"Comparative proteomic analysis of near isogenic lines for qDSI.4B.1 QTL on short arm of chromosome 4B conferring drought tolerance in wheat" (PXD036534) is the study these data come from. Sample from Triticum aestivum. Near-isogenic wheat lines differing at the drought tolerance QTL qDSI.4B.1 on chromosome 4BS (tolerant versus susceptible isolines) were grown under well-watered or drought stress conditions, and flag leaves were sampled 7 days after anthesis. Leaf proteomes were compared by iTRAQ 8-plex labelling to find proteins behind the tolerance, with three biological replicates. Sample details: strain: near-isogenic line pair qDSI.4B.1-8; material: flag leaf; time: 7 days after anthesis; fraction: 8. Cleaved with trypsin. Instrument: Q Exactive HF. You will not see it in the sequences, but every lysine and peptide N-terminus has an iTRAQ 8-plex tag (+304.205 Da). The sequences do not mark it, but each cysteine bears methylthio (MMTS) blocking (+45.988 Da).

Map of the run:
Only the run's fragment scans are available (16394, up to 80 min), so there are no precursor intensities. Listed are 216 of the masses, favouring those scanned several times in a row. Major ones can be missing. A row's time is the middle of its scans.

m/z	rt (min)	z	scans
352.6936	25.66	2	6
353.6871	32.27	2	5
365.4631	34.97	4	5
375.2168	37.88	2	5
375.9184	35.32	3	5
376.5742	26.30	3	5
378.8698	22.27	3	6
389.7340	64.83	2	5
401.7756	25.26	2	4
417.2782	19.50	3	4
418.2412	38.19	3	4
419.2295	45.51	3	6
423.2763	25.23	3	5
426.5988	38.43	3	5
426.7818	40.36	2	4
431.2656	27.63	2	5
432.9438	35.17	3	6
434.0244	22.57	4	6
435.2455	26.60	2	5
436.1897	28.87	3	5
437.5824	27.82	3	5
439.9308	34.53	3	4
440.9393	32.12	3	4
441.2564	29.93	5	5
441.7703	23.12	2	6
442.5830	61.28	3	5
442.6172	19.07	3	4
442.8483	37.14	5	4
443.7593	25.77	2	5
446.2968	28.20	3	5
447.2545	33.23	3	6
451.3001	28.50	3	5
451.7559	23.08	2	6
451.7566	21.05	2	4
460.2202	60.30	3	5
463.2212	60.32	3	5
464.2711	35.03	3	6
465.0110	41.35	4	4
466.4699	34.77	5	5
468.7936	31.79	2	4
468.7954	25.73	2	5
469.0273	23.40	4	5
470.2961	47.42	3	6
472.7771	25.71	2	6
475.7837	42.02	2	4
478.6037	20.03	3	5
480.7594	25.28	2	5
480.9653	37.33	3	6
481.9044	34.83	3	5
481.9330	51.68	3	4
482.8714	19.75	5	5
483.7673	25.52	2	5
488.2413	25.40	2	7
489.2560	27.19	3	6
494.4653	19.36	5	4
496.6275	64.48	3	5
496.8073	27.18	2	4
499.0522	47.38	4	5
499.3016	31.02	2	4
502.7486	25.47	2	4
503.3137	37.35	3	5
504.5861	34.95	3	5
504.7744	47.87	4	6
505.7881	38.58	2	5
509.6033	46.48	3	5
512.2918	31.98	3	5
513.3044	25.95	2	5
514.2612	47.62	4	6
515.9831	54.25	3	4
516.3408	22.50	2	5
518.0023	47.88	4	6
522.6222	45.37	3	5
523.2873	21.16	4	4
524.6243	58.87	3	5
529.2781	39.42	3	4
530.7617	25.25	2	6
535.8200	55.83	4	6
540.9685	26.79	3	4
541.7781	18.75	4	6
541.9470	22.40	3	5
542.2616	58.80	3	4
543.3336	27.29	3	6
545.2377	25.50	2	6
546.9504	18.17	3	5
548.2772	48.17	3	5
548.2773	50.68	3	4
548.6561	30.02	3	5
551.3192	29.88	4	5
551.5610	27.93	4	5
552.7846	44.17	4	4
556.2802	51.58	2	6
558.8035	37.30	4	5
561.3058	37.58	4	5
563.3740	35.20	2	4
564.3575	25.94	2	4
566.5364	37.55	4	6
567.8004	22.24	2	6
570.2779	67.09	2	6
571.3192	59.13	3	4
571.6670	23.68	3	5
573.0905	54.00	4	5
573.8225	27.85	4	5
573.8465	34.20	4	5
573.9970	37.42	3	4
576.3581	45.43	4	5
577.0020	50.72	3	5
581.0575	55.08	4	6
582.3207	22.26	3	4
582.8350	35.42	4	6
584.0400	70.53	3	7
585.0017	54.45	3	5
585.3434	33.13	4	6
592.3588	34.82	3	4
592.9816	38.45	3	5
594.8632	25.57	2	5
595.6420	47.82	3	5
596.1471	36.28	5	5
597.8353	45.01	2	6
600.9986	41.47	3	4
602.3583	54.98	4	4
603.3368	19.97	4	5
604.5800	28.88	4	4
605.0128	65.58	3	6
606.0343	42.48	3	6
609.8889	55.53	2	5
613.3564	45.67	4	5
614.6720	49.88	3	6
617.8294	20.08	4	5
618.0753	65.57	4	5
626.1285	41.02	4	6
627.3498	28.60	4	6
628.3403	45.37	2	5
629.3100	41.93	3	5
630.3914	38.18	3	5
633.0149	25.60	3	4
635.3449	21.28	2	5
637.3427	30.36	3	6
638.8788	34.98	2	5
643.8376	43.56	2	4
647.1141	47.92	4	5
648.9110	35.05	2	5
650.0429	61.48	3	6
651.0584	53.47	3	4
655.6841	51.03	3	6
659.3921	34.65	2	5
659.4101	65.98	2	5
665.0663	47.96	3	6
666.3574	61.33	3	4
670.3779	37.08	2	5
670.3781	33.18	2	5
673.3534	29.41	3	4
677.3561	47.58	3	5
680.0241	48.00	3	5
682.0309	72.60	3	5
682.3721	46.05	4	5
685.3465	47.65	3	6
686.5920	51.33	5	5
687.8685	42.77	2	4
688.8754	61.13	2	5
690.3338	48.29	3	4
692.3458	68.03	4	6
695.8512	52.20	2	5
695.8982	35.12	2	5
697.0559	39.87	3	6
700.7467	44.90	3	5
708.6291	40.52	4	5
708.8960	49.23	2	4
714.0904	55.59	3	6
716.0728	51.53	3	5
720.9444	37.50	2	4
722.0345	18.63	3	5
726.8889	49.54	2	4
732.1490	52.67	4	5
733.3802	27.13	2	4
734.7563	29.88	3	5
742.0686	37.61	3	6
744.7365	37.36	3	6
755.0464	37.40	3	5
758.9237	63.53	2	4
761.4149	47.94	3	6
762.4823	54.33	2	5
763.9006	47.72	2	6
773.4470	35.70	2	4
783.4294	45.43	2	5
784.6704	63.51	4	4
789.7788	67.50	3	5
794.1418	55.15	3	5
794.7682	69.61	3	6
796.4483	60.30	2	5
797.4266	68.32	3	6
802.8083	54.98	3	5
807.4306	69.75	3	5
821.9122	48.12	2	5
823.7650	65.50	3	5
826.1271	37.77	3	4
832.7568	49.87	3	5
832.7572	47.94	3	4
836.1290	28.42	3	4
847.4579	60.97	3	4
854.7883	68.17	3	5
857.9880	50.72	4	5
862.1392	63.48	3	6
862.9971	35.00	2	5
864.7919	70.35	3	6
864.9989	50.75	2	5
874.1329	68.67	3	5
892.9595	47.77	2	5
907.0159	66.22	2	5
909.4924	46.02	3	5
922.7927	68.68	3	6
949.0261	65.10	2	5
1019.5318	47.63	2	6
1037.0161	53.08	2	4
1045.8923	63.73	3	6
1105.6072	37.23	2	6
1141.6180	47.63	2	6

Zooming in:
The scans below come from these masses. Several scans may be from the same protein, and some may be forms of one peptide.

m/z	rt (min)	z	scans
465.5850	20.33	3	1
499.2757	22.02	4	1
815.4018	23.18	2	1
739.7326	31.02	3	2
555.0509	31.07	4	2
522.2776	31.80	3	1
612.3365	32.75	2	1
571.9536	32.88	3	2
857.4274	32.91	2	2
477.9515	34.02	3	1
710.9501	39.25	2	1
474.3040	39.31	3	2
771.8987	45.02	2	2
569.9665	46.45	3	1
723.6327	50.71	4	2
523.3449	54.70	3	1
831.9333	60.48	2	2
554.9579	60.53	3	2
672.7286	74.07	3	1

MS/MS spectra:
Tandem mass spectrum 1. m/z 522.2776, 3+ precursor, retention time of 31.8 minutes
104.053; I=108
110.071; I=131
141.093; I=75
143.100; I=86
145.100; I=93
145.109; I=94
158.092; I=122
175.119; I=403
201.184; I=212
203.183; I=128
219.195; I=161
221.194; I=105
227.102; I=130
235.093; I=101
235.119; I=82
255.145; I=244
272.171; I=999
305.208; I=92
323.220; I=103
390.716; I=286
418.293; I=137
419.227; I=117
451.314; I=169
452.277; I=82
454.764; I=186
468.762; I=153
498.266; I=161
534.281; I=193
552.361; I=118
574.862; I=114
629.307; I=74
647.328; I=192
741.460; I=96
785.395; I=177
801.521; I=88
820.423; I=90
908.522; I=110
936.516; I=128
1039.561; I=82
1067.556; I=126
Putative peptide: GRFDGVMPEPR [99%]
Fragment annotation:
104.053; I=108 imm. M
110.071; I=131 none
141.093; I=75 none
143.100; I=86 none
145.100; I=93 none
145.109; I=94 none
158.092; I=122 y1-17
175.119; I=403 y1
201.184; I=212 none
203.183; I=128 none
219.195; I=161 none
221.194; I=105 none
227.102; I=130 PE internal
235.093; I=101 none
235.119; I=82 none
255.145; I=244 y2-17
272.171; I=999 y2
305.208; I=92 none
323.220; I=103 none
390.716; I=286 b4(2+)
418.293; I=137 none
419.227; I=117 b5(2+)
451.314; I=169 none
452.277; I=82 none
454.764; I=186 none
468.762; I=153 b6(2+)
498.266; I=161 y4
534.281; I=193 b7(2+)
552.361; I=118 none
574.862; I=114 none
629.307; I=74 y5
647.328; I=192 b9(2+)
741.460; I=96 none
785.395; I=177 y7
801.521; I=88 none
820.423; I=90 b5-17
908.522; I=110 a6
936.516; I=128 b6
1039.561; I=82 a7
1067.556; I=126 b7

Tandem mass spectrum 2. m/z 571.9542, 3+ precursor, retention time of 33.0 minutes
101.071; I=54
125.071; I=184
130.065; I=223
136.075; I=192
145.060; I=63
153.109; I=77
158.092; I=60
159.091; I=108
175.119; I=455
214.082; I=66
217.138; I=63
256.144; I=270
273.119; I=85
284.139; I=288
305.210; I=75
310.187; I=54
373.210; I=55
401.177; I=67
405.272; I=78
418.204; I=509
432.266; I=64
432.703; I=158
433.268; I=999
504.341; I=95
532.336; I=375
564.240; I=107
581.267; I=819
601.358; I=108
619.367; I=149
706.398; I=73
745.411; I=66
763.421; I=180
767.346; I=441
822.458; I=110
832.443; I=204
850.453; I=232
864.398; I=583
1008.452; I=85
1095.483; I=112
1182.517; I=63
Putative peptide: QVSSGSPWYGADR [99%]
Fragment annotation:
101.071; I=54 imm. Q
125.071; I=184 none
130.065; I=223 none
136.075; I=192 imm. Y
145.060; I=63 SG internal
153.109; I=77 none
158.092; I=60 y1-17
159.091; I=108 imm. W
175.119; I=455 y1
214.082; I=66 none
217.138; I=63 none
256.144; I=270 PW-28 internal
273.119; I=85 y2-17
284.139; I=288 PW internal
305.210; I=75 intact tag
310.187; I=54 none
373.210; I=55 none
401.177; I=67 y4-17
405.272; I=78 a1
418.204; I=509 y4
432.266; I=64 none
432.703; I=158 y7(2+)
433.268; I=999 b1
504.341; I=95 a2
532.336; I=375 b2
564.240; I=107 y5-17
581.267; I=819 y5
601.358; I=108 b3-18
619.367; I=149 b3
706.398; I=73 b4
745.411; I=66 b5-18
763.421; I=180 b5
767.346; I=441 y6
822.458; I=110 a6
832.443; I=204 b6-18
850.453; I=232 b6
864.398; I=583 y7
1008.452; I=85 y9
1095.483; I=112 y10
1182.517; I=63 y11

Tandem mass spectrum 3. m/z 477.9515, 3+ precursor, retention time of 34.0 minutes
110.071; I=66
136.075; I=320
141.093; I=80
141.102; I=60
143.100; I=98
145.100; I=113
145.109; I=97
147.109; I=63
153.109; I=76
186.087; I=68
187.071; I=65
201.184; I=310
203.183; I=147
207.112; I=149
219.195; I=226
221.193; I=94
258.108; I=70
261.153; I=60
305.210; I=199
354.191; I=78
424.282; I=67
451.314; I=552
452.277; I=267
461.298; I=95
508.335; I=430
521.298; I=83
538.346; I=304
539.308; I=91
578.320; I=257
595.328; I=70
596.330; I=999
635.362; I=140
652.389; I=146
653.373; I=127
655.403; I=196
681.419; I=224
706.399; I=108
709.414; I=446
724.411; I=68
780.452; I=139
Putative peptide: FSGLANSK [99%]
Fragment annotation:
110.071; I=66 none
136.075; I=320 none
141.093; I=80 none
141.102; I=60 none
143.100; I=98 none
145.100; I=113 none
145.109; I=97 none
147.109; I=63 none
153.109; I=76 none
186.087; I=68 AN internal
187.071; I=65 none
201.184; I=310 none
203.183; I=147 none
207.112; I=149 none
219.195; I=226 none
221.193; I=94 none
258.108; I=70 none
261.153; I=60 none
305.210; I=199 intact tag
354.191; I=78 none
424.282; I=67 a1
451.314; I=552 y1
452.277; I=267 b1
461.298; I=95 none
508.335; I=430 none
521.298; I=83 b2-18
538.346; I=304 y2
539.308; I=91 b2
578.320; I=257 b3-18
595.328; I=70 none
596.330; I=999 b3
635.362; I=140 y3-17
652.389; I=146 y3
653.373; I=127 none
655.403; I=196 none
681.419; I=224 a4
706.399; I=108 y4-17
709.414; I=446 b4
724.411; I=68 none
780.452; I=139 b5

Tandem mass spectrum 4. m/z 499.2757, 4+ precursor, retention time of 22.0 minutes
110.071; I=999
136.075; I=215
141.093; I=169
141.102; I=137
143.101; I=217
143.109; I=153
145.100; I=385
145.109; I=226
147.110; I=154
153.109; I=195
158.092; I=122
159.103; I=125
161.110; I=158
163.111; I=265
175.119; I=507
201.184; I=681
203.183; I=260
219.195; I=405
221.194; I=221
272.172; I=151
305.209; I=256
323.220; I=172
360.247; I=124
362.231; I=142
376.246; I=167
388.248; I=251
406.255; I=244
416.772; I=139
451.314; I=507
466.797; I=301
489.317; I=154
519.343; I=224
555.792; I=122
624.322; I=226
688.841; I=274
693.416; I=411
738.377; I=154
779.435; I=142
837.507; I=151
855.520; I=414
Putative peptide: TLVEHARVETQNHR [90%]
Fragment annotation:
110.071; I=999 imm. H
136.075; I=215 none
141.093; I=169 none
141.102; I=137 none
143.101; I=217 none
143.109; I=153 none
145.100; I=385 none
145.109; I=226 none
147.110; I=154 none
153.109; I=195 none
158.092; I=122 y1-17
159.103; I=125 none
161.110; I=158 none
163.111; I=265 none
175.119; I=507 y1
201.184; I=681 none
203.183; I=260 none
219.195; I=405 none
221.194; I=221 none
272.172; I=151 none
305.209; I=256 none
323.220; I=172 none
360.247; I=124 none
362.231; I=142 none
376.246; I=167 none
388.248; I=251 none
406.255; I=244 b1
416.772; I=139 none
451.314; I=507 none
466.797; I=301 none
489.317; I=154 none
519.343; I=224 b2
555.792; I=122 y9(2+)
624.322; I=226 y10(2+)
688.841; I=274 y11(2+)
693.416; I=411 none
738.377; I=154 y12(2+)
779.435; I=142 none
837.507; I=151 none
855.520; I=414 none

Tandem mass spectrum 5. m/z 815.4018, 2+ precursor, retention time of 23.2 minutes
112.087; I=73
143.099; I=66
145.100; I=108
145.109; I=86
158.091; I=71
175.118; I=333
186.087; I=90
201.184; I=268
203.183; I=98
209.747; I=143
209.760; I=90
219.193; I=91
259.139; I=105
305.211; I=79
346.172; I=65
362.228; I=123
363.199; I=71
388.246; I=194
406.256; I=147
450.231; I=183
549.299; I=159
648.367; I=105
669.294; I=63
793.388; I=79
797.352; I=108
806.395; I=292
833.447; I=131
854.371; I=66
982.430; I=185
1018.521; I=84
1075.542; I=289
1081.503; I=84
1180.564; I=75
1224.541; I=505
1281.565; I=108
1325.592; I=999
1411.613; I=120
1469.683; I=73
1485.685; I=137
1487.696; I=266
Putative peptide: TCGGQGQVVSSTR [99%]
Fragment annotation:
112.087; I=73 imm. R-17
143.099; I=66 none
145.100; I=108 none
145.109; I=86 none
158.091; I=71 y1-17
175.118; I=333 y1
186.087; I=90 GQ internal
201.184; I=268 none
203.183; I=98 none
209.747; I=143 none
209.760; I=90 none
219.193; I=91 none
259.139; I=105 y2-17
305.211; I=79 intact tag
346.172; I=65 y3-17
362.228; I=123 none
363.199; I=71 y3
388.246; I=194 none
406.256; I=147 b1
450.231; I=183 y4
549.299; I=159 y5
648.367; I=105 y6
669.294; I=63 b4
793.388; I=79 none
797.352; I=108 b5
806.395; I=292 prec-18(2+)
833.447; I=131 y8
854.371; I=66 b6
982.430; I=185 b7
1018.521; I=84 y10
1075.542; I=289 y11
1081.503; I=84 b8
1180.564; I=75 b9
1224.541; I=505 y12
1281.565; I=108 none
1325.592; I=999 none
1411.613; I=120 none
1469.683; I=73 none
1485.685; I=137 none
1487.696; I=266 none

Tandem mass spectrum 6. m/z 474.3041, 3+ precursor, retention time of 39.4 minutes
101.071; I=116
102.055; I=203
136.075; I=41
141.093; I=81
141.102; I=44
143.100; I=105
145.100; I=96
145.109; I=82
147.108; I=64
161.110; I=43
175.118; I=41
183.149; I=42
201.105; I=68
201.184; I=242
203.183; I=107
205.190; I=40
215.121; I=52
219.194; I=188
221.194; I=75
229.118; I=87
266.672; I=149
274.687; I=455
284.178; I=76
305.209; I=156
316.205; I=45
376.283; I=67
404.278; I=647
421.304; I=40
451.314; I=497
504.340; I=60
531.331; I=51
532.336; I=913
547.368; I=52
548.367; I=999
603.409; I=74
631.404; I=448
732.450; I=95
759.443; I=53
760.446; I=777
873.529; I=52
Putative peptide: VQVEIPK [99%]
Fragment annotation:
101.071; I=116 imm. Q
102.055; I=203 imm. E
136.075; I=41 none
141.093; I=81 none
141.102; I=44 none
143.100; I=105 none
145.100; I=96 none
145.109; I=82 none
147.108; I=64 none
161.110; I=43 none
175.118; I=41 none
183.149; I=42 none
201.105; I=68 none
201.184; I=242 none
203.183; I=107 none
205.190; I=40 none
215.121; I=52 none
219.194; I=188 none
221.194; I=75 none
229.118; I=87 VE internal
266.672; I=149 none
274.687; I=455 y2(2+)
284.178; I=76 none
305.209; I=156 intact tag
316.205; I=45 none
376.283; I=67 a1
404.278; I=647 b1
421.304; I=40 none
451.314; I=497 y1
504.340; I=60 a2
531.331; I=51 none
532.336; I=913 b2
547.368; I=52 none
548.367; I=999 y2
603.409; I=74 a3
631.404; I=448 b3
732.450; I=95 a4
759.443; I=53 none
760.446; I=777 b4
873.529; I=52 b5

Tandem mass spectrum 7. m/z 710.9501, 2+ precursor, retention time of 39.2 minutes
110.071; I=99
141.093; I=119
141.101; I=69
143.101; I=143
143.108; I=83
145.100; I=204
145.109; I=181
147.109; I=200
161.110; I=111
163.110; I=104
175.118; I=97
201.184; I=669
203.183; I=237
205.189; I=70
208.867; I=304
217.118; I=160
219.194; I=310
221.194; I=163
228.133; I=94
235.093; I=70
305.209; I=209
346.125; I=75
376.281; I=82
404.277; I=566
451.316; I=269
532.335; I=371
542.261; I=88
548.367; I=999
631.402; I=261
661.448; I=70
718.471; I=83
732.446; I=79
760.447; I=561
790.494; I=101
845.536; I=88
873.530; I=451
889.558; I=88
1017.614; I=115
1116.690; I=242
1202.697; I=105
Same neutral mass as scan 6, in a different charge state and at about the same time. Recurring here: scan 6's b1, b2, b3, b4, b5, y1 and y2.
Putative peptide: VQVEIPK [99%]
Fragment annotation:
110.071; I=99 none
141.093; I=119 none
141.101; I=69 none
143.101; I=143 none
143.108; I=83 none
145.100; I=204 none
145.109; I=181 none
147.109; I=200 none
161.110; I=111 none
163.110; I=104 none
175.118; I=97 none
201.184; I=669 none
203.183; I=237 none
205.189; I=70 none
208.867; I=304 none
217.118; I=160 none
219.194; I=310 none
221.194; I=163 none
228.133; I=94 QV internal
235.093; I=70 none
305.209; I=209 intact tag
346.125; I=75 none
376.281; I=82 a1
404.277; I=566 b1
451.316; I=269 y1
532.335; I=371 b2
542.261; I=88 none
548.367; I=999 y2
631.402; I=261 b3
661.448; I=70 y3
718.471; I=83 none
732.446; I=79 a4
760.447; I=561 b4
790.494; I=101 y4
845.536; I=88 a5
873.530; I=451 b5
889.558; I=88 y5
1017.614; I=115 y6
1116.690; I=242 none
1202.697; I=105 none

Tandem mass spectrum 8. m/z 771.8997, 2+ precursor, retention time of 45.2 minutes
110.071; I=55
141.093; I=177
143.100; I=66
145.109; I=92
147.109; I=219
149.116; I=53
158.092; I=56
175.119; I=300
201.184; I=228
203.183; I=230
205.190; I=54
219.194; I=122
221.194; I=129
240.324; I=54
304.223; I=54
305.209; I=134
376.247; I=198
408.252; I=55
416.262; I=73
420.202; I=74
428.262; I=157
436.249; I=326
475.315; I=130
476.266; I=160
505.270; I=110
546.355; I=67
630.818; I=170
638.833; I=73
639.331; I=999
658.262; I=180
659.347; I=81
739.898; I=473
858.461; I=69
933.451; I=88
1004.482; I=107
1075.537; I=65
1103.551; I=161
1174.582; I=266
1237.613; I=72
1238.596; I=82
Putative peptide: unidentified

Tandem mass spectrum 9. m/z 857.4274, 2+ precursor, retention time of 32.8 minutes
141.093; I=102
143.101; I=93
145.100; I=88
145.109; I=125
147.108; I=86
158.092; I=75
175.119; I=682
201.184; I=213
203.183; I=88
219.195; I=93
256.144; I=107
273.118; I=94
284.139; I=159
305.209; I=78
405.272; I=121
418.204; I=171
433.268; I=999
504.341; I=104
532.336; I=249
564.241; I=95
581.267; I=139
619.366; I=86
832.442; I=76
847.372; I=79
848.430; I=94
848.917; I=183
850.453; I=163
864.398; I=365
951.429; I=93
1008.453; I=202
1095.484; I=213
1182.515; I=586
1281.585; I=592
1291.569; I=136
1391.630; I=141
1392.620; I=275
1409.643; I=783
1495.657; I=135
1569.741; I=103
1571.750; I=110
Same neutral mass as scan 2, in a different charge state and at about the same time. Shared peaks include scan 2's b6, y1, y4, y5, y7, y9, y10 and y11.
Putative peptide: QVSSGSPWYGADR [99%]
Fragment annotation:
141.093; I=102 none
143.101; I=93 none
145.100; I=88 none
145.109; I=125 none
147.108; I=86 none
158.092; I=75 y1-17
175.119; I=682 y1
201.184; I=213 none
203.183; I=88 none
219.195; I=93 none
256.144; I=107 PW-28 internal
273.118; I=94 y2-17
284.139; I=159 PW internal
305.209; I=78 none
405.272; I=121 a1
418.204; I=171 y4
433.268; I=999 b1
504.341; I=104 a2
532.336; I=249 b2
564.241; I=95 y5-17
581.267; I=139 y5
619.366; I=86 b3
832.442; I=76 b6-18
847.372; I=79 y7-17
848.430; I=94 none
848.917; I=183 prec-17(2+)
850.453; I=163 b6
864.398; I=365 y7
951.429; I=93 y8
1008.453; I=202 y9
1095.484; I=213 y10
1182.515; I=586 y11
1281.585; I=592 y12
1291.569; I=136 none
1391.630; I=141 none
1392.620; I=275 none
1409.643; I=783 none
1495.657; I=135 none
1569.741; I=103 none
1571.750; I=110 none

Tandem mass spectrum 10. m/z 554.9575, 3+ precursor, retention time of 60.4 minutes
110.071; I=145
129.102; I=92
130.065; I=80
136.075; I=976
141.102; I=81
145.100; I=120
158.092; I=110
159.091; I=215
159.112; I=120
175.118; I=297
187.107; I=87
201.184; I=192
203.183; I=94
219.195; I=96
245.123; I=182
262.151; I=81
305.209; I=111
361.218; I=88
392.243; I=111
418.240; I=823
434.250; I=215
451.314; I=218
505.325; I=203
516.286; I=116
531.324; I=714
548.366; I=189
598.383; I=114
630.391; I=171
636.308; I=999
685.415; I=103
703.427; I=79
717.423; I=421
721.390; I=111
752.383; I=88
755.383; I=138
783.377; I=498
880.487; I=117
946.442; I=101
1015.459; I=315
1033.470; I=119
Putative peptide: ESDFYSVLGVSR [99%]
Fragment annotation:
110.071; I=145 none
129.102; I=92 none
130.065; I=80 none
136.075; I=976 imm. Y
141.102; I=81 none
145.100; I=120 none
158.092; I=110 y1-17
159.091; I=215 none
159.112; I=120 SV-28 internal
175.118; I=297 y1
187.107; I=87 SV internal
201.184; I=192 none
203.183; I=94 none
219.195; I=96 none
245.123; I=182 y2-17
262.151; I=81 y2
305.209; I=111 intact tag
361.218; I=88 y3
392.243; I=111 none
418.240; I=823 y4
434.250; I=215 b1
451.314; I=218 none
505.325; I=203 none
516.286; I=116 none
531.324; I=714 y5
548.366; I=189 none
598.383; I=114 none
630.391; I=171 y6
636.308; I=999 b3
685.415; I=103 none
703.427; I=79 none
717.423; I=421 y7
721.390; I=111 none
752.383; I=88 none
755.383; I=138 a4
783.377; I=498 b4
880.487; I=117 y8
946.442; I=101 b5
1015.459; I=315 b6-18
1033.470; I=119 b6

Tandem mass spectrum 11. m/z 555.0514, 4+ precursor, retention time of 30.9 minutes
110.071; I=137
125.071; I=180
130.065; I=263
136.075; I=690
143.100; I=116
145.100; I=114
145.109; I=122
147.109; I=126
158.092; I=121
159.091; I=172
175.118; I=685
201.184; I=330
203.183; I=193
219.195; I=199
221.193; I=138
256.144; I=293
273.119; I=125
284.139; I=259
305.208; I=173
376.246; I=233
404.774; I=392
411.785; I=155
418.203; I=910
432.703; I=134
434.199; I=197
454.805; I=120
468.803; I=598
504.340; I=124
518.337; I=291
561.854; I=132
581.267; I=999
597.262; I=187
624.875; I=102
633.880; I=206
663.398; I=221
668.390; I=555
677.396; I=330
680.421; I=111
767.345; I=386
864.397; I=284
Against scan 2, this peptide measures about 503.34 Da heavier. Recurring here: scan 2's y1, y4, y5, y6, y7 and y7(2+).
Putative peptide: AKQVSSGSPWYGADR [99%]
Fragment annotation:
110.071; I=137 none
125.071; I=180 none
130.065; I=263 none
136.075; I=690 imm. Y
143.100; I=116 none
145.100; I=114 none
145.109; I=122 none
147.109; I=126 none
158.092; I=121 y1-17
159.091; I=172 imm. W
175.118; I=685 y1
201.184; I=330 none
203.183; I=193 none
219.195; I=199 none
221.193; I=138 none
256.144; I=293 PW-28 internal
273.119; I=125 y2-17
284.139; I=259 PW internal
305.208; I=173 intact tag
376.246; I=233 b1
404.774; I=392 b2(2+)
411.785; I=155 none
418.203; I=910 y4
432.703; I=134 y7(2+)
434.199; I=197 none
454.805; I=120 none
468.803; I=598 b3(2+)
504.340; I=124 none
518.337; I=291 b4(2+)
561.854; I=132 b5(2+)
581.267; I=999 y5
597.262; I=187 none
624.875; I=102 b7-18(2+)
633.880; I=206 b7(2+)
663.398; I=221 none
668.390; I=555 b8-18(2+)
677.396; I=330 b8(2+)
680.421; I=111 none
767.345; I=386 y6
864.397; I=284 y7

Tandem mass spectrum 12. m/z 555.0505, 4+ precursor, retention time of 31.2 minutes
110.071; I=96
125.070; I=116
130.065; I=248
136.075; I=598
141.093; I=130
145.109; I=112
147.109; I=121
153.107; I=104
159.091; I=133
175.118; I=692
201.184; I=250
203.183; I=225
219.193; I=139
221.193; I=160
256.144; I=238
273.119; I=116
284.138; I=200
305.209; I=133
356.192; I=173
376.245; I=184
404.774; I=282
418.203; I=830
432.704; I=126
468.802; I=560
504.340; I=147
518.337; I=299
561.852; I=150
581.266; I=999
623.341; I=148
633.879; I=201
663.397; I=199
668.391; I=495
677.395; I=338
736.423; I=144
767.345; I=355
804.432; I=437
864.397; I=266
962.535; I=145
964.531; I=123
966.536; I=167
Same precursor as scan 11 and at about the same time. Recurring here: scan 11's b7(2+), b8(2+), y1, y4, y5, y6, y7 and y7(2+).
Putative peptide: AKQVSSGSPWYGADR [99%]
Fragment annotation:
110.071; I=96 none
125.070; I=116 none
130.065; I=248 none
136.075; I=598 imm. Y
141.093; I=130 none
145.109; I=112 none
147.109; I=121 none
153.107; I=104 none
159.091; I=133 imm. W
175.118; I=692 y1
201.184; I=250 none
203.183; I=225 none
219.193; I=139 none
221.193; I=160 none
256.144; I=238 PW-28 internal
273.119; I=116 y2-17
284.138; I=200 PW internal
305.209; I=133 intact tag
356.192; I=173 none
376.245; I=184 b1
404.774; I=282 b2(2+)
418.203; I=830 y4
432.704; I=126 y7(2+)
468.802; I=560 b3(2+)
504.340; I=147 none
518.337; I=299 b4(2+)
561.852; I=150 b5(2+)
581.266; I=999 y5
623.341; I=148 none
633.879; I=201 b7(2+)
663.397; I=199 none
668.391; I=495 b8-18(2+)
677.395; I=338 b8(2+)
736.423; I=144 none
767.345; I=355 y6
804.432; I=437 none
864.397; I=266 y7
962.535; I=145 none
964.531; I=123 b13(2+)
966.536; I=167 none

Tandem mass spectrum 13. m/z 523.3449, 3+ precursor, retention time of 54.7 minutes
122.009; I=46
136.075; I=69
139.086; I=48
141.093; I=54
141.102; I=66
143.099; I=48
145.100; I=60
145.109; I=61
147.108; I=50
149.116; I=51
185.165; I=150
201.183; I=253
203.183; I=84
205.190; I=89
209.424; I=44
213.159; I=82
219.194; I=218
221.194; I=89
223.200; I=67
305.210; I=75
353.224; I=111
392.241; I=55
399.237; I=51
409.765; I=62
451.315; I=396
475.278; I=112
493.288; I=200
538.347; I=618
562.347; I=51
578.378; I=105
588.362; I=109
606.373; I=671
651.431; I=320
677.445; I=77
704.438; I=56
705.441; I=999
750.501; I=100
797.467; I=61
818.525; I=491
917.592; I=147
Putative peptide: STLVIVISK [99%]
Fragment annotation:
122.009; I=46 none
136.075; I=69 none
139.086; I=48 none
141.093; I=54 none
141.102; I=66 none
143.099; I=48 none
145.100; I=60 none
145.109; I=61 none
147.108; I=50 none
149.116; I=51 none
185.165; I=150 LV-28 internal
201.183; I=253 none
203.183; I=84 none
205.190; I=89 none
209.424; I=44 none
213.159; I=82 LV internal
219.194; I=218 none
221.194; I=89 none
223.200; I=67 none
305.210; I=75 intact tag
353.224; I=111 none
392.241; I=55 b1
399.237; I=51 none
409.765; I=62 none
451.315; I=396 y1
475.278; I=112 b2-18
493.288; I=200 b2
538.347; I=618 y2
562.347; I=51 none
578.378; I=105 a3
588.362; I=109 b3-18
606.373; I=671 b3
651.431; I=320 y3
677.445; I=77 a4
704.438; I=56 none
705.441; I=999 b4
750.501; I=100 y4
797.467; I=61 none
818.525; I=491 b5
917.592; I=147 b6

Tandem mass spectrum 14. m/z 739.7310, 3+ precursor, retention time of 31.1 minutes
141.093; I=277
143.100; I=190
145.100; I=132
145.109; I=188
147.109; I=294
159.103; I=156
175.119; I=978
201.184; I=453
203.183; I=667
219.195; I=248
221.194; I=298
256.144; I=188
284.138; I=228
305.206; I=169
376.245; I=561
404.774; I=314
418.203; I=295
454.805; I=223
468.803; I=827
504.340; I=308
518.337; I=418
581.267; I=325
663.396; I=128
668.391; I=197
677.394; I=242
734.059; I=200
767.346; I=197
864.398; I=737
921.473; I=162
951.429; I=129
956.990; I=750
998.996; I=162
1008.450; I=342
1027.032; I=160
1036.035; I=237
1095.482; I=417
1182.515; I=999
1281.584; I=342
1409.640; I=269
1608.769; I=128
The same neutral mass as scan 12, at another charge and at about the same time. Shared peaks include scan 12's b3(2+), b4(2+), b8(2+), y1, y4, y5, y6 and y7.
Putative peptide: AKQVSSGSPWYGADR [99%]
Fragment annotation:
141.093; I=277 none
143.100; I=190 none
145.100; I=132 none
145.109; I=188 none
147.109; I=294 none
159.103; I=156 none
175.119; I=978 y1
201.184; I=453 none
203.183; I=667 none
219.195; I=248 none
221.194; I=298 none
256.144; I=188 PW-28 internal
284.138; I=228 PW internal
305.206; I=169 none
376.245; I=561 b1
404.774; I=314 b2(2+)
418.203; I=295 y4
454.805; I=223 none
468.803; I=827 b3(2+)
504.340; I=308 none
518.337; I=418 b4(2+)
581.267; I=325 y5
663.396; I=128 none
668.391; I=197 b8-18(2+)
677.394; I=242 b8(2+)
734.059; I=200 prec-17(3+)
767.346; I=197 y6
864.398; I=737 y7
921.473; I=162 y14(2+)
951.429; I=129 y8
956.990; I=750 none
998.996; I=162 none
1008.450; I=342 y9
1027.032; I=160 none
1036.035; I=237 none
1095.482; I=417 y10
1182.515; I=999 y11
1281.584; I=342 y12
1409.640; I=269 y13
1608.769; I=128 none

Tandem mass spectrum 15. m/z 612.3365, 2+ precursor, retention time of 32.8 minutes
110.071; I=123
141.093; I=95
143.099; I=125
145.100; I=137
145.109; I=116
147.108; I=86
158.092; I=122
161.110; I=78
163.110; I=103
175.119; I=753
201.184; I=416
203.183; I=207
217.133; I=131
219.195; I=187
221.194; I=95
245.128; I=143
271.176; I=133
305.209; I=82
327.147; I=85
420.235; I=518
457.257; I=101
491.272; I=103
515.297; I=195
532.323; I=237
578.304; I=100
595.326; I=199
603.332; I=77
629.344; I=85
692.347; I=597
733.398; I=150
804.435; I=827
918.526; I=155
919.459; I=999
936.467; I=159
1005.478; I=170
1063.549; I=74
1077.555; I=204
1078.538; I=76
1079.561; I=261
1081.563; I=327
Putative peptide: DASNPFIR [99%]
Fragment annotation:
110.071; I=123 none
141.093; I=95 none
143.099; I=125 none
145.100; I=137 none
145.109; I=116 none
147.108; I=86 none
158.092; I=122 y1-17
161.110; I=78 none
163.110; I=103 none
175.119; I=753 y1
201.184; I=416 none
203.183; I=207 none
217.133; I=131 PF-28 internal
219.195; I=187 none
221.194; I=95 none
245.128; I=143 PF internal
271.176; I=133 y2-17
305.209; I=82 intact tag
327.147; I=85 none
420.235; I=518 b1
457.257; I=101 none
491.272; I=103 b2
515.297; I=195 y4-17
532.323; I=237 y4
578.304; I=100 b3
595.326; I=199 none
603.332; I=77 prec-18(2+)
629.344; I=85 y5-17
692.347; I=597 b4
733.398; I=150 y6
804.435; I=827 y7
918.526; I=155 none
919.459; I=999 b6-17
936.467; I=159 b6
1005.478; I=170 none
1063.549; I=74 none
1077.555; I=204 none
1078.538; I=76 none
1079.561; I=261 none
1081.563; I=327 none

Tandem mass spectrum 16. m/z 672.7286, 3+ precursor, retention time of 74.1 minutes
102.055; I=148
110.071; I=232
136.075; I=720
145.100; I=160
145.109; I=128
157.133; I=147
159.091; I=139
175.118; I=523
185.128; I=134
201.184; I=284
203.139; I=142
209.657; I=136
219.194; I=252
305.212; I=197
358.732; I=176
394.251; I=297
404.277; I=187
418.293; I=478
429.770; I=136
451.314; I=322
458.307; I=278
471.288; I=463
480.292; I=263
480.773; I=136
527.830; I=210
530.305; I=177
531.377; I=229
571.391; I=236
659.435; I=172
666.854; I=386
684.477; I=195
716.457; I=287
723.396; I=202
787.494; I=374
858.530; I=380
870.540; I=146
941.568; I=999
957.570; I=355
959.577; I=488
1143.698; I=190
Putative peptide: LREAEGVSGELLAVLR [99%]
Fragment annotation:
102.055; I=148 imm. E
110.071; I=232 none
136.075; I=720 none
145.100; I=160 none
145.109; I=128 none
157.133; I=147 none
159.091; I=139 none
175.118; I=523 y1
185.128; I=134 none
201.184; I=284 none
203.139; I=142 none
209.657; I=136 none
219.194; I=252 none
305.212; I=197 intact tag
358.732; I=176 none
394.251; I=297 none
404.277; I=187 none
418.293; I=478 b1
429.770; I=136 none
451.314; I=322 none
458.307; I=278 y4
471.288; I=463 none
480.292; I=263 none
480.773; I=136 b6(2+)
527.830; I=210 none
530.305; I=177 b7(2+)
531.377; I=229 none
571.391; I=236 y5
659.435; I=172 none
666.854; I=386 b10(2+)
684.477; I=195 y6
716.457; I=287 none
723.396; I=202 b11(2+)
787.494; I=374 none
858.530; I=380 none
870.540; I=146 y8
941.568; I=999 none
957.570; I=355 y9
959.577; I=488 none
1143.698; I=190 none

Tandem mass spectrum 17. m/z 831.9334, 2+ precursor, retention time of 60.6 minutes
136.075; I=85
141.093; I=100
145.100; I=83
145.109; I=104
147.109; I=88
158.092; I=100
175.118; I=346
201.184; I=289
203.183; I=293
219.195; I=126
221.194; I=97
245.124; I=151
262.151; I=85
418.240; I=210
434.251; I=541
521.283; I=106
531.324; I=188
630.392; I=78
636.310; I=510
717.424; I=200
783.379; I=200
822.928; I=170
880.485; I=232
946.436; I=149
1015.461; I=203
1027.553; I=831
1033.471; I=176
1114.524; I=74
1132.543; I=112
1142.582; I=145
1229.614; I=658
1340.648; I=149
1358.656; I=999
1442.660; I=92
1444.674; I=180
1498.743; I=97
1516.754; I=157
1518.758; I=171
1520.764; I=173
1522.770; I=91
The same neutral mass as scan 10, in a different charge state and at about the same time. The peaks in common include scan 10's b6, y1, y2, y4, y5, y6, y7 and y8.
Putative peptide: ESDFYSVLGVSR [99%]
Fragment annotation:
136.075; I=85 imm. Y
141.093; I=100 none
145.100; I=83 none
145.109; I=104 none
147.109; I=88 none
158.092; I=100 y1-17
175.118; I=346 y1
201.184; I=289 none
203.183; I=293 none
219.195; I=126 none
221.194; I=97 none
245.124; I=151 y2-17
262.151; I=85 y2
418.240; I=210 y4
434.251; I=541 b1
521.283; I=106 b2
531.324; I=188 y5
630.392; I=78 y6
636.310; I=510 b3
717.424; I=200 y7
783.379; I=200 b4
822.928; I=170 prec-18(2+)
880.485; I=232 y8
946.436; I=149 b5
1015.461; I=203 b6-18
1027.553; I=831 y9
1033.471; I=176 b6
1114.524; I=74 b7-18
1132.543; I=112 b7
1142.582; I=145 y10
1229.614; I=658 y11
1340.648; I=149 none
1358.656; I=999 none
1442.660; I=92 none
1444.674; I=180 none
1498.743; I=97 none
1516.754; I=157 none
1518.758; I=171 none
1520.764; I=173 none
1522.770; I=91 none

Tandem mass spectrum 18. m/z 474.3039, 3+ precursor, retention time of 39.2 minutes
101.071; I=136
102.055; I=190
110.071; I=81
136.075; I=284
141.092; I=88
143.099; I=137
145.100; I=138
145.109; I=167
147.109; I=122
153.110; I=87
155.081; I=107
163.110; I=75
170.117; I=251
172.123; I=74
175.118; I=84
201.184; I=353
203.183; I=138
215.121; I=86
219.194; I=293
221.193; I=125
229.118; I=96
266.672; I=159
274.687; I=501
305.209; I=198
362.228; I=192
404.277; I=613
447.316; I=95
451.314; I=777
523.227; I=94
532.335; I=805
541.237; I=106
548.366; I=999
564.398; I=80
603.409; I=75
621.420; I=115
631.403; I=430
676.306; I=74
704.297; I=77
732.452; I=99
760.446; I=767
Same precursor as scan 6 and at about the same time. The peaks in common include that scan's b1, b2, b3, b4, y1, y2 and y2(2+).
Putative peptide: VQVEIPK [99%]
Fragment annotation:
101.071; I=136 imm. Q
102.055; I=190 imm. E
110.071; I=81 none
136.075; I=284 none
141.092; I=88 none
143.099; I=137 none
145.100; I=138 none
145.109; I=167 none
147.109; I=122 none
153.110; I=87 none
155.081; I=107 none
163.110; I=75 none
170.117; I=251 none
172.123; I=74 none
175.118; I=84 none
201.184; I=353 none
203.183; I=138 none
215.121; I=86 none
219.194; I=293 none
221.193; I=125 none
229.118; I=96 VE internal
266.672; I=159 none
274.687; I=501 y2(2+)
305.209; I=198 intact tag
362.228; I=192 none
404.277; I=613 b1
447.316; I=95 none
451.314; I=777 y1
523.227; I=94 none
532.335; I=805 b2
541.237; I=106 none
548.366; I=999 y2
564.398; I=80 none
603.409; I=75 a3
621.420; I=115 none
631.403; I=430 b3
676.306; I=74 none
704.297; I=77 none
732.452; I=99 a4
760.446; I=767 b4

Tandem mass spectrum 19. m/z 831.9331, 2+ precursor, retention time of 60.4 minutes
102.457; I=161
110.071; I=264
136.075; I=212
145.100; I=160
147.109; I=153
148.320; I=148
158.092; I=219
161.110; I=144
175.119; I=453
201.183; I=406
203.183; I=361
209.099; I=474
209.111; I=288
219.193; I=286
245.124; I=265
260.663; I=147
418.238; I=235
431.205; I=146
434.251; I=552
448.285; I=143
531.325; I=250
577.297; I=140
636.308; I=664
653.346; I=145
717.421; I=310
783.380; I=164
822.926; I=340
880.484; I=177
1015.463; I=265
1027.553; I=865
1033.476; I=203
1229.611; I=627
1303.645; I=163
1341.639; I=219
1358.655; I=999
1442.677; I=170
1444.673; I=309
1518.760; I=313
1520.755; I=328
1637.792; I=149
Same precursor as scan 17 and at about the same time. The peaks in common include that scan's b6, y1, y4, y5, y7, y8, y9 and y11.
Putative peptide: ESDFYSVLGVSR [99%]
Fragment annotation:
102.457; I=161 none
110.071; I=264 none
136.075; I=212 imm. Y
145.100; I=160 none
147.109; I=153 none
148.320; I=148 none
158.092; I=219 y1-17
161.110; I=144 none
175.119; I=453 y1
201.183; I=406 none
203.183; I=361 none
209.099; I=474 none
209.111; I=288 none
219.193; I=286 none
245.124; I=265 y2-17
260.663; I=147 none
418.238; I=235 y4
431.205; I=146 none
434.251; I=552 b1
448.285; I=143 none
531.325; I=250 y5
577.297; I=140 none
636.308; I=664 b3
653.346; I=145 none
717.421; I=310 y7
783.380; I=164 b4
822.926; I=340 prec-18(2+)
880.484; I=177 y8
1015.463; I=265 b6-18
1027.553; I=865 y9
1033.476; I=203 b6
1229.611; I=627 y11
1303.645; I=163 none
1341.639; I=219 none
1358.655; I=999 none
1442.677; I=170 none
1444.673; I=309 none
1518.760; I=313 none
1520.755; I=328 none
1637.792; I=149 none

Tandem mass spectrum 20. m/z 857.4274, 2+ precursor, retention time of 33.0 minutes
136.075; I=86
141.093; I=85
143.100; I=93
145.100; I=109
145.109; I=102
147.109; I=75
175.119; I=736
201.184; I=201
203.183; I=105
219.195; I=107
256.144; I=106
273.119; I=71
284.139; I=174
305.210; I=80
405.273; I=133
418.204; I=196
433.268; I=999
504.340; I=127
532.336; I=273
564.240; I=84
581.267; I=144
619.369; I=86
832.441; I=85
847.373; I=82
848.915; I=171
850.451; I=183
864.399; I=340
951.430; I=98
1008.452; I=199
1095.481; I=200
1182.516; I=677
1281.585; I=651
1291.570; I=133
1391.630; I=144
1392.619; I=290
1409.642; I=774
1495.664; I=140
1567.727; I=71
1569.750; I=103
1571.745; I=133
The same precursor as scan 9 and at about the same time. The peaks in common include that scan's y4, y5, y7, y8, y9, y10, y11 and y12.
Putative peptide: QVSSGSPWYGADR [99%]
Fragment annotation:
136.075; I=86 imm. Y
141.093; I=85 none
143.100; I=93 none
145.100; I=109 none
145.109; I=102 none
147.109; I=75 none
175.119; I=736 y1
201.184; I=201 none
203.183; I=105 none
219.195; I=107 none
256.144; I=106 PW-28 internal
273.119; I=71 y2-17
284.139; I=174 PW internal
305.210; I=80 intact tag
405.273; I=133 a1
418.204; I=196 y4
433.268; I=999 b1
504.340; I=127 a2
532.336; I=273 b2
564.240; I=84 y5-17
581.267; I=144 y5
619.369; I=86 b3
832.441; I=85 b6-18
847.373; I=82 y7-17
848.915; I=171 prec-17(2+)
850.451; I=183 b6
864.399; I=340 y7
951.430; I=98 y8
1008.452; I=199 y9
1095.481; I=200 y10
1182.516; I=677 y11
1281.585; I=651 y12
1291.570; I=133 none
1391.630; I=144 none
1392.619; I=290 none
1409.642; I=774 none
1495.664; I=140 none
1567.727; I=71 none
1569.750; I=103 none
1571.745; I=133 none

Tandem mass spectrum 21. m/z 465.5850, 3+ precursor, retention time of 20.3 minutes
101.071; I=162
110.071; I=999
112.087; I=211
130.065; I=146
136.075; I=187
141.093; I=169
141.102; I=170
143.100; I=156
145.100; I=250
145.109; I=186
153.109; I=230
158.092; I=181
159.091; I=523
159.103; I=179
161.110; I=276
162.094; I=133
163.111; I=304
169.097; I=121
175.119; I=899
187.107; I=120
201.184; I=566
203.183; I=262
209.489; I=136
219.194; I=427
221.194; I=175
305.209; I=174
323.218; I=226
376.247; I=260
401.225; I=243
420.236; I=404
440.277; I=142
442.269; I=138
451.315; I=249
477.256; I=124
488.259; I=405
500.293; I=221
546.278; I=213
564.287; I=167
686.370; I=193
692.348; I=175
Putative peptide: DGSQWVSRR [99%]
Fragment annotation:
101.071; I=162 imm. Q
110.071; I=999 none
112.087; I=211 imm. R-17
130.065; I=146 none
136.075; I=187 none
141.093; I=169 none
141.102; I=170 none
143.100; I=156 none
145.100; I=250 none
145.109; I=186 none
153.109; I=230 none
158.092; I=181 y1-17
159.091; I=523 imm. W
159.103; I=179 none
161.110; I=276 none
162.094; I=133 none
163.111; I=304 none
169.097; I=121 none
175.119; I=899 y1
187.107; I=120 none
201.184; I=566 none
203.183; I=262 none
209.489; I=136 none
219.194; I=427 none
221.194; I=175 none
305.209; I=174 intact tag
323.218; I=226 none
376.247; I=260 none
401.225; I=243 y3-17
420.236; I=404 b1
440.277; I=142 none
442.269; I=138 none
451.315; I=249 none
477.256; I=124 b2
488.259; I=405 y8(2+)
500.293; I=221 y4-17
546.278; I=213 b3-18
564.287; I=167 b3
686.370; I=193 y5-17
692.348; I=175 b4

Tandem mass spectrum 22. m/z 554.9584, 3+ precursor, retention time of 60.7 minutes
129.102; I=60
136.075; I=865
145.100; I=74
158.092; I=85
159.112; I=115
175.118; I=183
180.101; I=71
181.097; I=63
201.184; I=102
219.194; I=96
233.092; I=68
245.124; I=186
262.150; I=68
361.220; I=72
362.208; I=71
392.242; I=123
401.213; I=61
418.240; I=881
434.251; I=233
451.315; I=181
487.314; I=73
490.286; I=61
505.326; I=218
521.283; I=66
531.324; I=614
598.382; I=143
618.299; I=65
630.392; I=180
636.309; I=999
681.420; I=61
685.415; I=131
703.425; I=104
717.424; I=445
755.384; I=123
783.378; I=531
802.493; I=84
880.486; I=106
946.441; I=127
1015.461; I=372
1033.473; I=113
The same neutral mass as scan 17, in a different charge state and at about the same time. Recurring here: that scan's b6, y1, y2, y4, y5, y6, y7 and y8.
Putative peptide: ESDFYSVLGVSR [99%]
Fragment annotation:
129.102; I=60 none
136.075; I=865 imm. Y
145.100; I=74 none
158.092; I=85 y1-17
159.112; I=115 none
175.118; I=183 y1
180.101; I=71 none
181.097; I=63 none
201.184; I=102 none
219.194; I=96 none
233.092; I=68 none
245.124; I=186 y2-17
262.150; I=68 y2
361.220; I=72 y3
362.208; I=71 none
392.242; I=123 none
401.213; I=61 y4-17
418.240; I=881 y4
434.251; I=233 b1
451.315; I=181 none
487.314; I=73 none
490.286; I=61 none
505.326; I=218 none
521.283; I=66 b2
531.324; I=614 y5
598.382; I=143 none
618.299; I=65 b3-18
630.392; I=180 y6
636.309; I=999 b3
681.420; I=61 none
685.415; I=131 none
703.425; I=104 none
717.424; I=445 y7
755.384; I=123 a4
783.378; I=531 b4
802.493; I=84 none
880.486; I=106 y8
946.441; I=127 b5
1015.461; I=372 b6-18
1033.473; I=113 b6

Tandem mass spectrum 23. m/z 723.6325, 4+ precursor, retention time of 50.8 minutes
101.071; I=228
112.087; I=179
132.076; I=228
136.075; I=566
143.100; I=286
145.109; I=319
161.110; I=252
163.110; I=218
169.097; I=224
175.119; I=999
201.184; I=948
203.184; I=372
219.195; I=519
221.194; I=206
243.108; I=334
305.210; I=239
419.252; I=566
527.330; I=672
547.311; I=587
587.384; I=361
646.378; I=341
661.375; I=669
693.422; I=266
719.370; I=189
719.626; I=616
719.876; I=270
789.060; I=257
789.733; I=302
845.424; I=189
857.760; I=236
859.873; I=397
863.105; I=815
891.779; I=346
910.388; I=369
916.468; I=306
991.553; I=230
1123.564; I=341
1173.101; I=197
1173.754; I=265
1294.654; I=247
Putative peptide: NQVCDNYYRPDLTKPALAR [90%]
Fragment annotation:
101.071; I=228 imm. Q
112.087; I=179 imm. R-17
132.076; I=228 none
136.075; I=566 imm. Y
143.100; I=286 none
145.109; I=319 none
161.110; I=252 none
163.110; I=218 none
169.097; I=224 PA internal
175.119; I=999 y1
201.184; I=948 none
203.184; I=372 none
219.195; I=519 none
221.194; I=206 none
243.108; I=334 none
305.210; I=239 intact tag
419.252; I=566 b1
527.330; I=672 y5
547.311; I=587 b2
587.384; I=361 y8(2+)
646.378; I=341 b3
661.375; I=669 y14(3+)
693.422; I=266 y10(2+)
719.370; I=189 prec-17(4+)
719.626; I=616 prec-17(4+) 13C
719.876; I=270 prec-17(4+) 13C2
789.060; I=257 b14(3+)
789.733; I=302 none
845.424; I=189 none
857.760; I=236 none
859.873; I=397 b11(2+)
863.105; I=815 none
891.779; I=346 none
910.388; I=369 b5
916.468; I=306 none
991.553; I=230 y14(2+)
1123.564; I=341 y16(2+)
1173.101; I=197 y17(2+)
1173.754; I=265 y8
1294.654; I=247 none

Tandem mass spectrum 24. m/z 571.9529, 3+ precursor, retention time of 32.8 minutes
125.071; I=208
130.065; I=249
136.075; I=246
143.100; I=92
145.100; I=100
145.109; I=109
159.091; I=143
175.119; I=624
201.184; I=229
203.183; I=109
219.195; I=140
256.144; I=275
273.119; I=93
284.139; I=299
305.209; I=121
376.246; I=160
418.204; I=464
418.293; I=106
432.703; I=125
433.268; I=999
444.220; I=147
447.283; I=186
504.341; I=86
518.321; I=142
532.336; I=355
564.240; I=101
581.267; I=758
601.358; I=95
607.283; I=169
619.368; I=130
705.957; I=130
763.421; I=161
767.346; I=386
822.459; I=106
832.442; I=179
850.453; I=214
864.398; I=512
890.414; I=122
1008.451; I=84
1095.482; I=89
The same neutral mass as scan 9, in a different charge state and at about the same time. Shared peaks include that scan's b3, b6, y1, y4, y5, y7, y9 and y10.
Putative peptide: QVSSGSPWYGADR [99%]
Fragment annotation:
125.071; I=208 none
130.065; I=249 none
136.075; I=246 imm. Y
143.100; I=92 none
145.100; I=100 none
145.109; I=109 none
159.091; I=143 imm. W
175.119; I=624 y1
201.184; I=229 none
203.183; I=109 none
219.195; I=140 none
256.144; I=275 PW-28 internal
273.119; I=93 y2-17
284.139; I=299 PW internal
305.209; I=121 intact tag
376.246; I=160 none
418.204; I=464 y4
418.293; I=106 none
432.703; I=125 y7(2+)
433.268; I=999 b1
444.220; I=147 none
447.283; I=186 none
504.341; I=86 a2
518.321; I=142 none
532.336; I=355 b2
564.240; I=101 y5-17
581.267; I=758 y5
601.358; I=95 b3-18
607.283; I=169 none
619.368; I=130 b3
705.957; I=130 none
763.421; I=161 b5
767.346; I=386 y6
822.459; I=106 a6
832.442; I=179 b6-18
850.453; I=214 b6
864.398; I=512 y7
890.414; I=122 none
1008.451; I=84 y9
1095.482; I=89 y10

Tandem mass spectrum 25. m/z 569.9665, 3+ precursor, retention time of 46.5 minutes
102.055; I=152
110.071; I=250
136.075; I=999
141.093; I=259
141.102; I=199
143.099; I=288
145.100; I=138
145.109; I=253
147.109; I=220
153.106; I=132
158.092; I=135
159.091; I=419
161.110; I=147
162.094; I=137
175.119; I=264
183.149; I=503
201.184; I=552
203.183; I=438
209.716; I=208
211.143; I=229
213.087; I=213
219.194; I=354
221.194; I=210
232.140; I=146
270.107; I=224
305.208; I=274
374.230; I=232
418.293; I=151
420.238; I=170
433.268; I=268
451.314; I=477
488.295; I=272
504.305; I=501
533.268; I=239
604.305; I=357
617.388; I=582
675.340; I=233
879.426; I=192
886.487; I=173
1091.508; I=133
Putative peptide: GAALPDGFAAATEGR [99%]
Fragment annotation:
102.055; I=152 imm. E
110.071; I=250 none
136.075; I=999 none
141.093; I=259 none
141.102; I=199 none
143.099; I=288 none
145.100; I=138 none
145.109; I=253 none
147.109; I=220 none
153.106; I=132 none
158.092; I=135 y1-17
159.091; I=419 none
161.110; I=147 none
162.094; I=137 none
175.119; I=264 y1
183.149; I=503 none
201.184; I=552 none
203.183; I=438 none
209.716; I=208 none
211.143; I=229 none
213.087; I=213 none
219.194; I=354 none
221.194; I=210 none
232.140; I=146 y2
270.107; I=224 PDG internal
305.208; I=274 none
374.230; I=232 none
418.293; I=151 none
420.238; I=170 none
433.268; I=268 b2
451.314; I=477 none
488.295; I=272 none
504.305; I=501 b3
533.268; I=239 y5
604.305; I=357 y6
617.388; I=582 b4
675.340; I=233 y7
879.426; I=192 y9
886.487; I=173 b7
1091.508; I=133 y11

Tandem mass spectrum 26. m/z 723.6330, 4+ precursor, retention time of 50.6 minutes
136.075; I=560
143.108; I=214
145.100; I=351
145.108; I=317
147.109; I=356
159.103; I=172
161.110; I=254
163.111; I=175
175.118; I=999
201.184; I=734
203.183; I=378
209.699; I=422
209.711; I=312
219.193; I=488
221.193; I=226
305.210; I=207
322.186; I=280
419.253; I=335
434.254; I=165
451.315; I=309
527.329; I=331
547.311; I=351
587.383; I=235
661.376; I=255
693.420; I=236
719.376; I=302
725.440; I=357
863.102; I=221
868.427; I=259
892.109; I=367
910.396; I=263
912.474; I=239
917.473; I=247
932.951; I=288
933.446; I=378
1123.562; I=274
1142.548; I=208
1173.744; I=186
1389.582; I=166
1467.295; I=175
Same precursor as scan 23 and at about the same time. Shared peaks include scan 23's b5, y1, y5, y8, y8(2+), y10(2+), y14(3+) and y16(2+).
Putative peptide: NQVCDNYYRPDLTKPALAR [90%]
Fragment annotation:
136.075; I=560 imm. Y
143.108; I=214 none
145.100; I=351 none
145.108; I=317 none
147.109; I=356 none
159.103; I=172 none
161.110; I=254 none
163.111; I=175 none
175.118; I=999 y1
201.184; I=734 none
203.183; I=378 none
209.699; I=422 none
209.711; I=312 none
219.193; I=488 none
221.193; I=226 none
305.210; I=207 intact tag
322.186; I=280 none
419.253; I=335 b1
434.254; I=165 none
451.315; I=309 none
527.329; I=331 y5
547.311; I=351 b2
587.383; I=235 y8(2+)
661.376; I=255 y14(3+)
693.420; I=236 y10(2+)
719.376; I=302 prec-17(4+)
725.440; I=357 none
863.102; I=221 none
868.427; I=259 none
892.109; I=367 none
910.396; I=263 b5
912.474; I=239 none
917.473; I=247 none
932.951; I=288 none
933.446; I=378 none
1123.562; I=274 y16(2+)
1142.548; I=208 none
1173.744; I=186 y8
1389.582; I=166 none
1467.295; I=175 none

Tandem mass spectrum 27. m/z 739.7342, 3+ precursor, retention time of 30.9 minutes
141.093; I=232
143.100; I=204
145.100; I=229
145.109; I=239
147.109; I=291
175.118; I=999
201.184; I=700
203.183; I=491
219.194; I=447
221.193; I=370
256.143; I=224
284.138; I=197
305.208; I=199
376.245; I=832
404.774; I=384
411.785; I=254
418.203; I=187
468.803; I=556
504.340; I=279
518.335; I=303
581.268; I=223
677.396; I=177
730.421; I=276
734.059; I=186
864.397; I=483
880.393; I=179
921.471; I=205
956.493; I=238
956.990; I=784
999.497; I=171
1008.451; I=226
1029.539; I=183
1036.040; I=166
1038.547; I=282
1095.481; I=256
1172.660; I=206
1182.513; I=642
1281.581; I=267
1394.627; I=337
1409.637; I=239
Same neutral mass as scan 11, in a different charge state and at about the same time. The peaks in common include scan 11's b2(2+), b3(2+), b4(2+), b8(2+), y1, y4, y5 and y7.
Putative peptide: AKQVSSGSPWYGADR [99%]
Fragment annotation:
141.093; I=232 none
143.100; I=204 none
145.100; I=229 none
145.109; I=239 none
147.109; I=291 none
175.118; I=999 y1
201.184; I=700 none
203.183; I=491 none
219.194; I=447 none
221.193; I=370 none
256.143; I=224 PW-28 internal
284.138; I=197 PW internal
305.208; I=199 none
376.245; I=832 b1
404.774; I=384 b2(2+)
411.785; I=254 none
418.203; I=187 y4
468.803; I=556 b3(2+)
504.340; I=279 none
518.335; I=303 b4(2+)
581.268; I=223 y5
677.396; I=177 b8(2+)
730.421; I=276 none
734.059; I=186 prec-17(3+)
864.397; I=483 y7
880.393; I=179 none
921.471; I=205 y14(2+)
956.493; I=238 none
956.990; I=784 none
999.497; I=171 none
1008.451; I=226 y9
1029.539; I=183 none
1036.040; I=166 none
1038.547; I=282 none
1095.481; I=256 y10
1172.660; I=206 none
1182.513; I=642 y11
1281.581; I=267 y12
1394.627; I=337 none
1409.637; I=239 y13

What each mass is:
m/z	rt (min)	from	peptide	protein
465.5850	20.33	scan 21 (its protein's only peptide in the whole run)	DGSQWVSRR	Pinin/SDK/MemA protein domain-containing protein (A0A9R1GDC1) (rests on one peptide)
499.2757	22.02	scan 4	TLVEHARVETQNHR	Proteasome subunit alpha type (A0A3B6JJY5)
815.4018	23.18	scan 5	TCGGQGQVVSSTR	Uncharacterized protein (A0A3B6MNB6)
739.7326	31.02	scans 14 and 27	AKQVSSGSPWYGADR	Chlorophyll a-b binding protein, chloroplastic (A0A3B6NJQ4)
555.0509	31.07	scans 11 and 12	AKQVSSGSPWYGADR	Chlorophyll a-b binding protein, chloroplastic (A0A3B6NJQ4)
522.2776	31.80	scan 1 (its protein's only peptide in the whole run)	GRFDGVMPEPR	Sulfurtransferase (A0A3B6PKT1) (rests on one peptide)
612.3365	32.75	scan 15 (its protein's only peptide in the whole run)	DASNPFIR	t-SNARE coiled-coil homology domain-containing protein (A0A3B6GP59) (rests on one peptide)
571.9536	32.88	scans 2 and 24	QVSSGSPWYGADR	Chlorophyll a-b binding protein, chloroplastic (A0A3B6NJQ4)
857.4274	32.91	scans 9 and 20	QVSSGSPWYGADR	Chlorophyll a-b binding protein, chloroplastic (A0A3B6NJQ4)
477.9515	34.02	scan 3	FSGLANSK	Ribosomal eL28/Mak16 domain-containing protein (A0A3B5Y651)
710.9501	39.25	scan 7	VQVEIPK	Uncharacterized protein (A0A3B6MNB6)
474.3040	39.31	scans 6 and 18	VQVEIPK	Uncharacterized protein (A0A3B6MNB6)
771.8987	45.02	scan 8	unassigned	-
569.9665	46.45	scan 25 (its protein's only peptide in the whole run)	GAALPDGFAAATEGR	Glycosyltransferase (A0A9R1KZI5) (rests on one peptide)
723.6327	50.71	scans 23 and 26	NQVCDNYYRPDLTKPALAR	Ribosomal eL28/Mak16 domain-containing protein (A0A3B5Y651)
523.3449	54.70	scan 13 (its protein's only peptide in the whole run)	STLVIVISK	Glucose-6-phosphate isomerase (A0A9R1KTM5) (rests on one peptide)
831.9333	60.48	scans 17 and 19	ESDFYSVLGVSR	Uncharacterized protein (A0A3B6MNB6)
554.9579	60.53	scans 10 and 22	ESDFYSVLGVSR	Uncharacterized protein (A0A3B6MNB6)
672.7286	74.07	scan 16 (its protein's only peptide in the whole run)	LREAEGVSGELLAVLR	Uncharacterized protein (A0A9R1DCL6) (rests on one peptide)

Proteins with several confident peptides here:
- Scans 2, 9, 11, 12, 14, 20, 24 and 27: 2 peptides of Chlorophyll a-b binding protein, chloroplastic (A0A3B6NJQ4). These scans cover residues 108-122 of its 333 residues.
- Scans 3, 23 and 26: 2 peptides of Ribosomal eL28/Mak16 domain-containing protein (LOC123065360, A0A3B5Y651). These scans cover residues 98-105 and 154-172 of its 197 residues.
- Scans 5, 6, 7, 10, 17, 18, 19 and 22: 3 peptides of Uncharacterized protein (LOC123102859, A0A3B6MNB6). These scans cover residues 178-189, 340-352 and 506-512 of its 538 residues.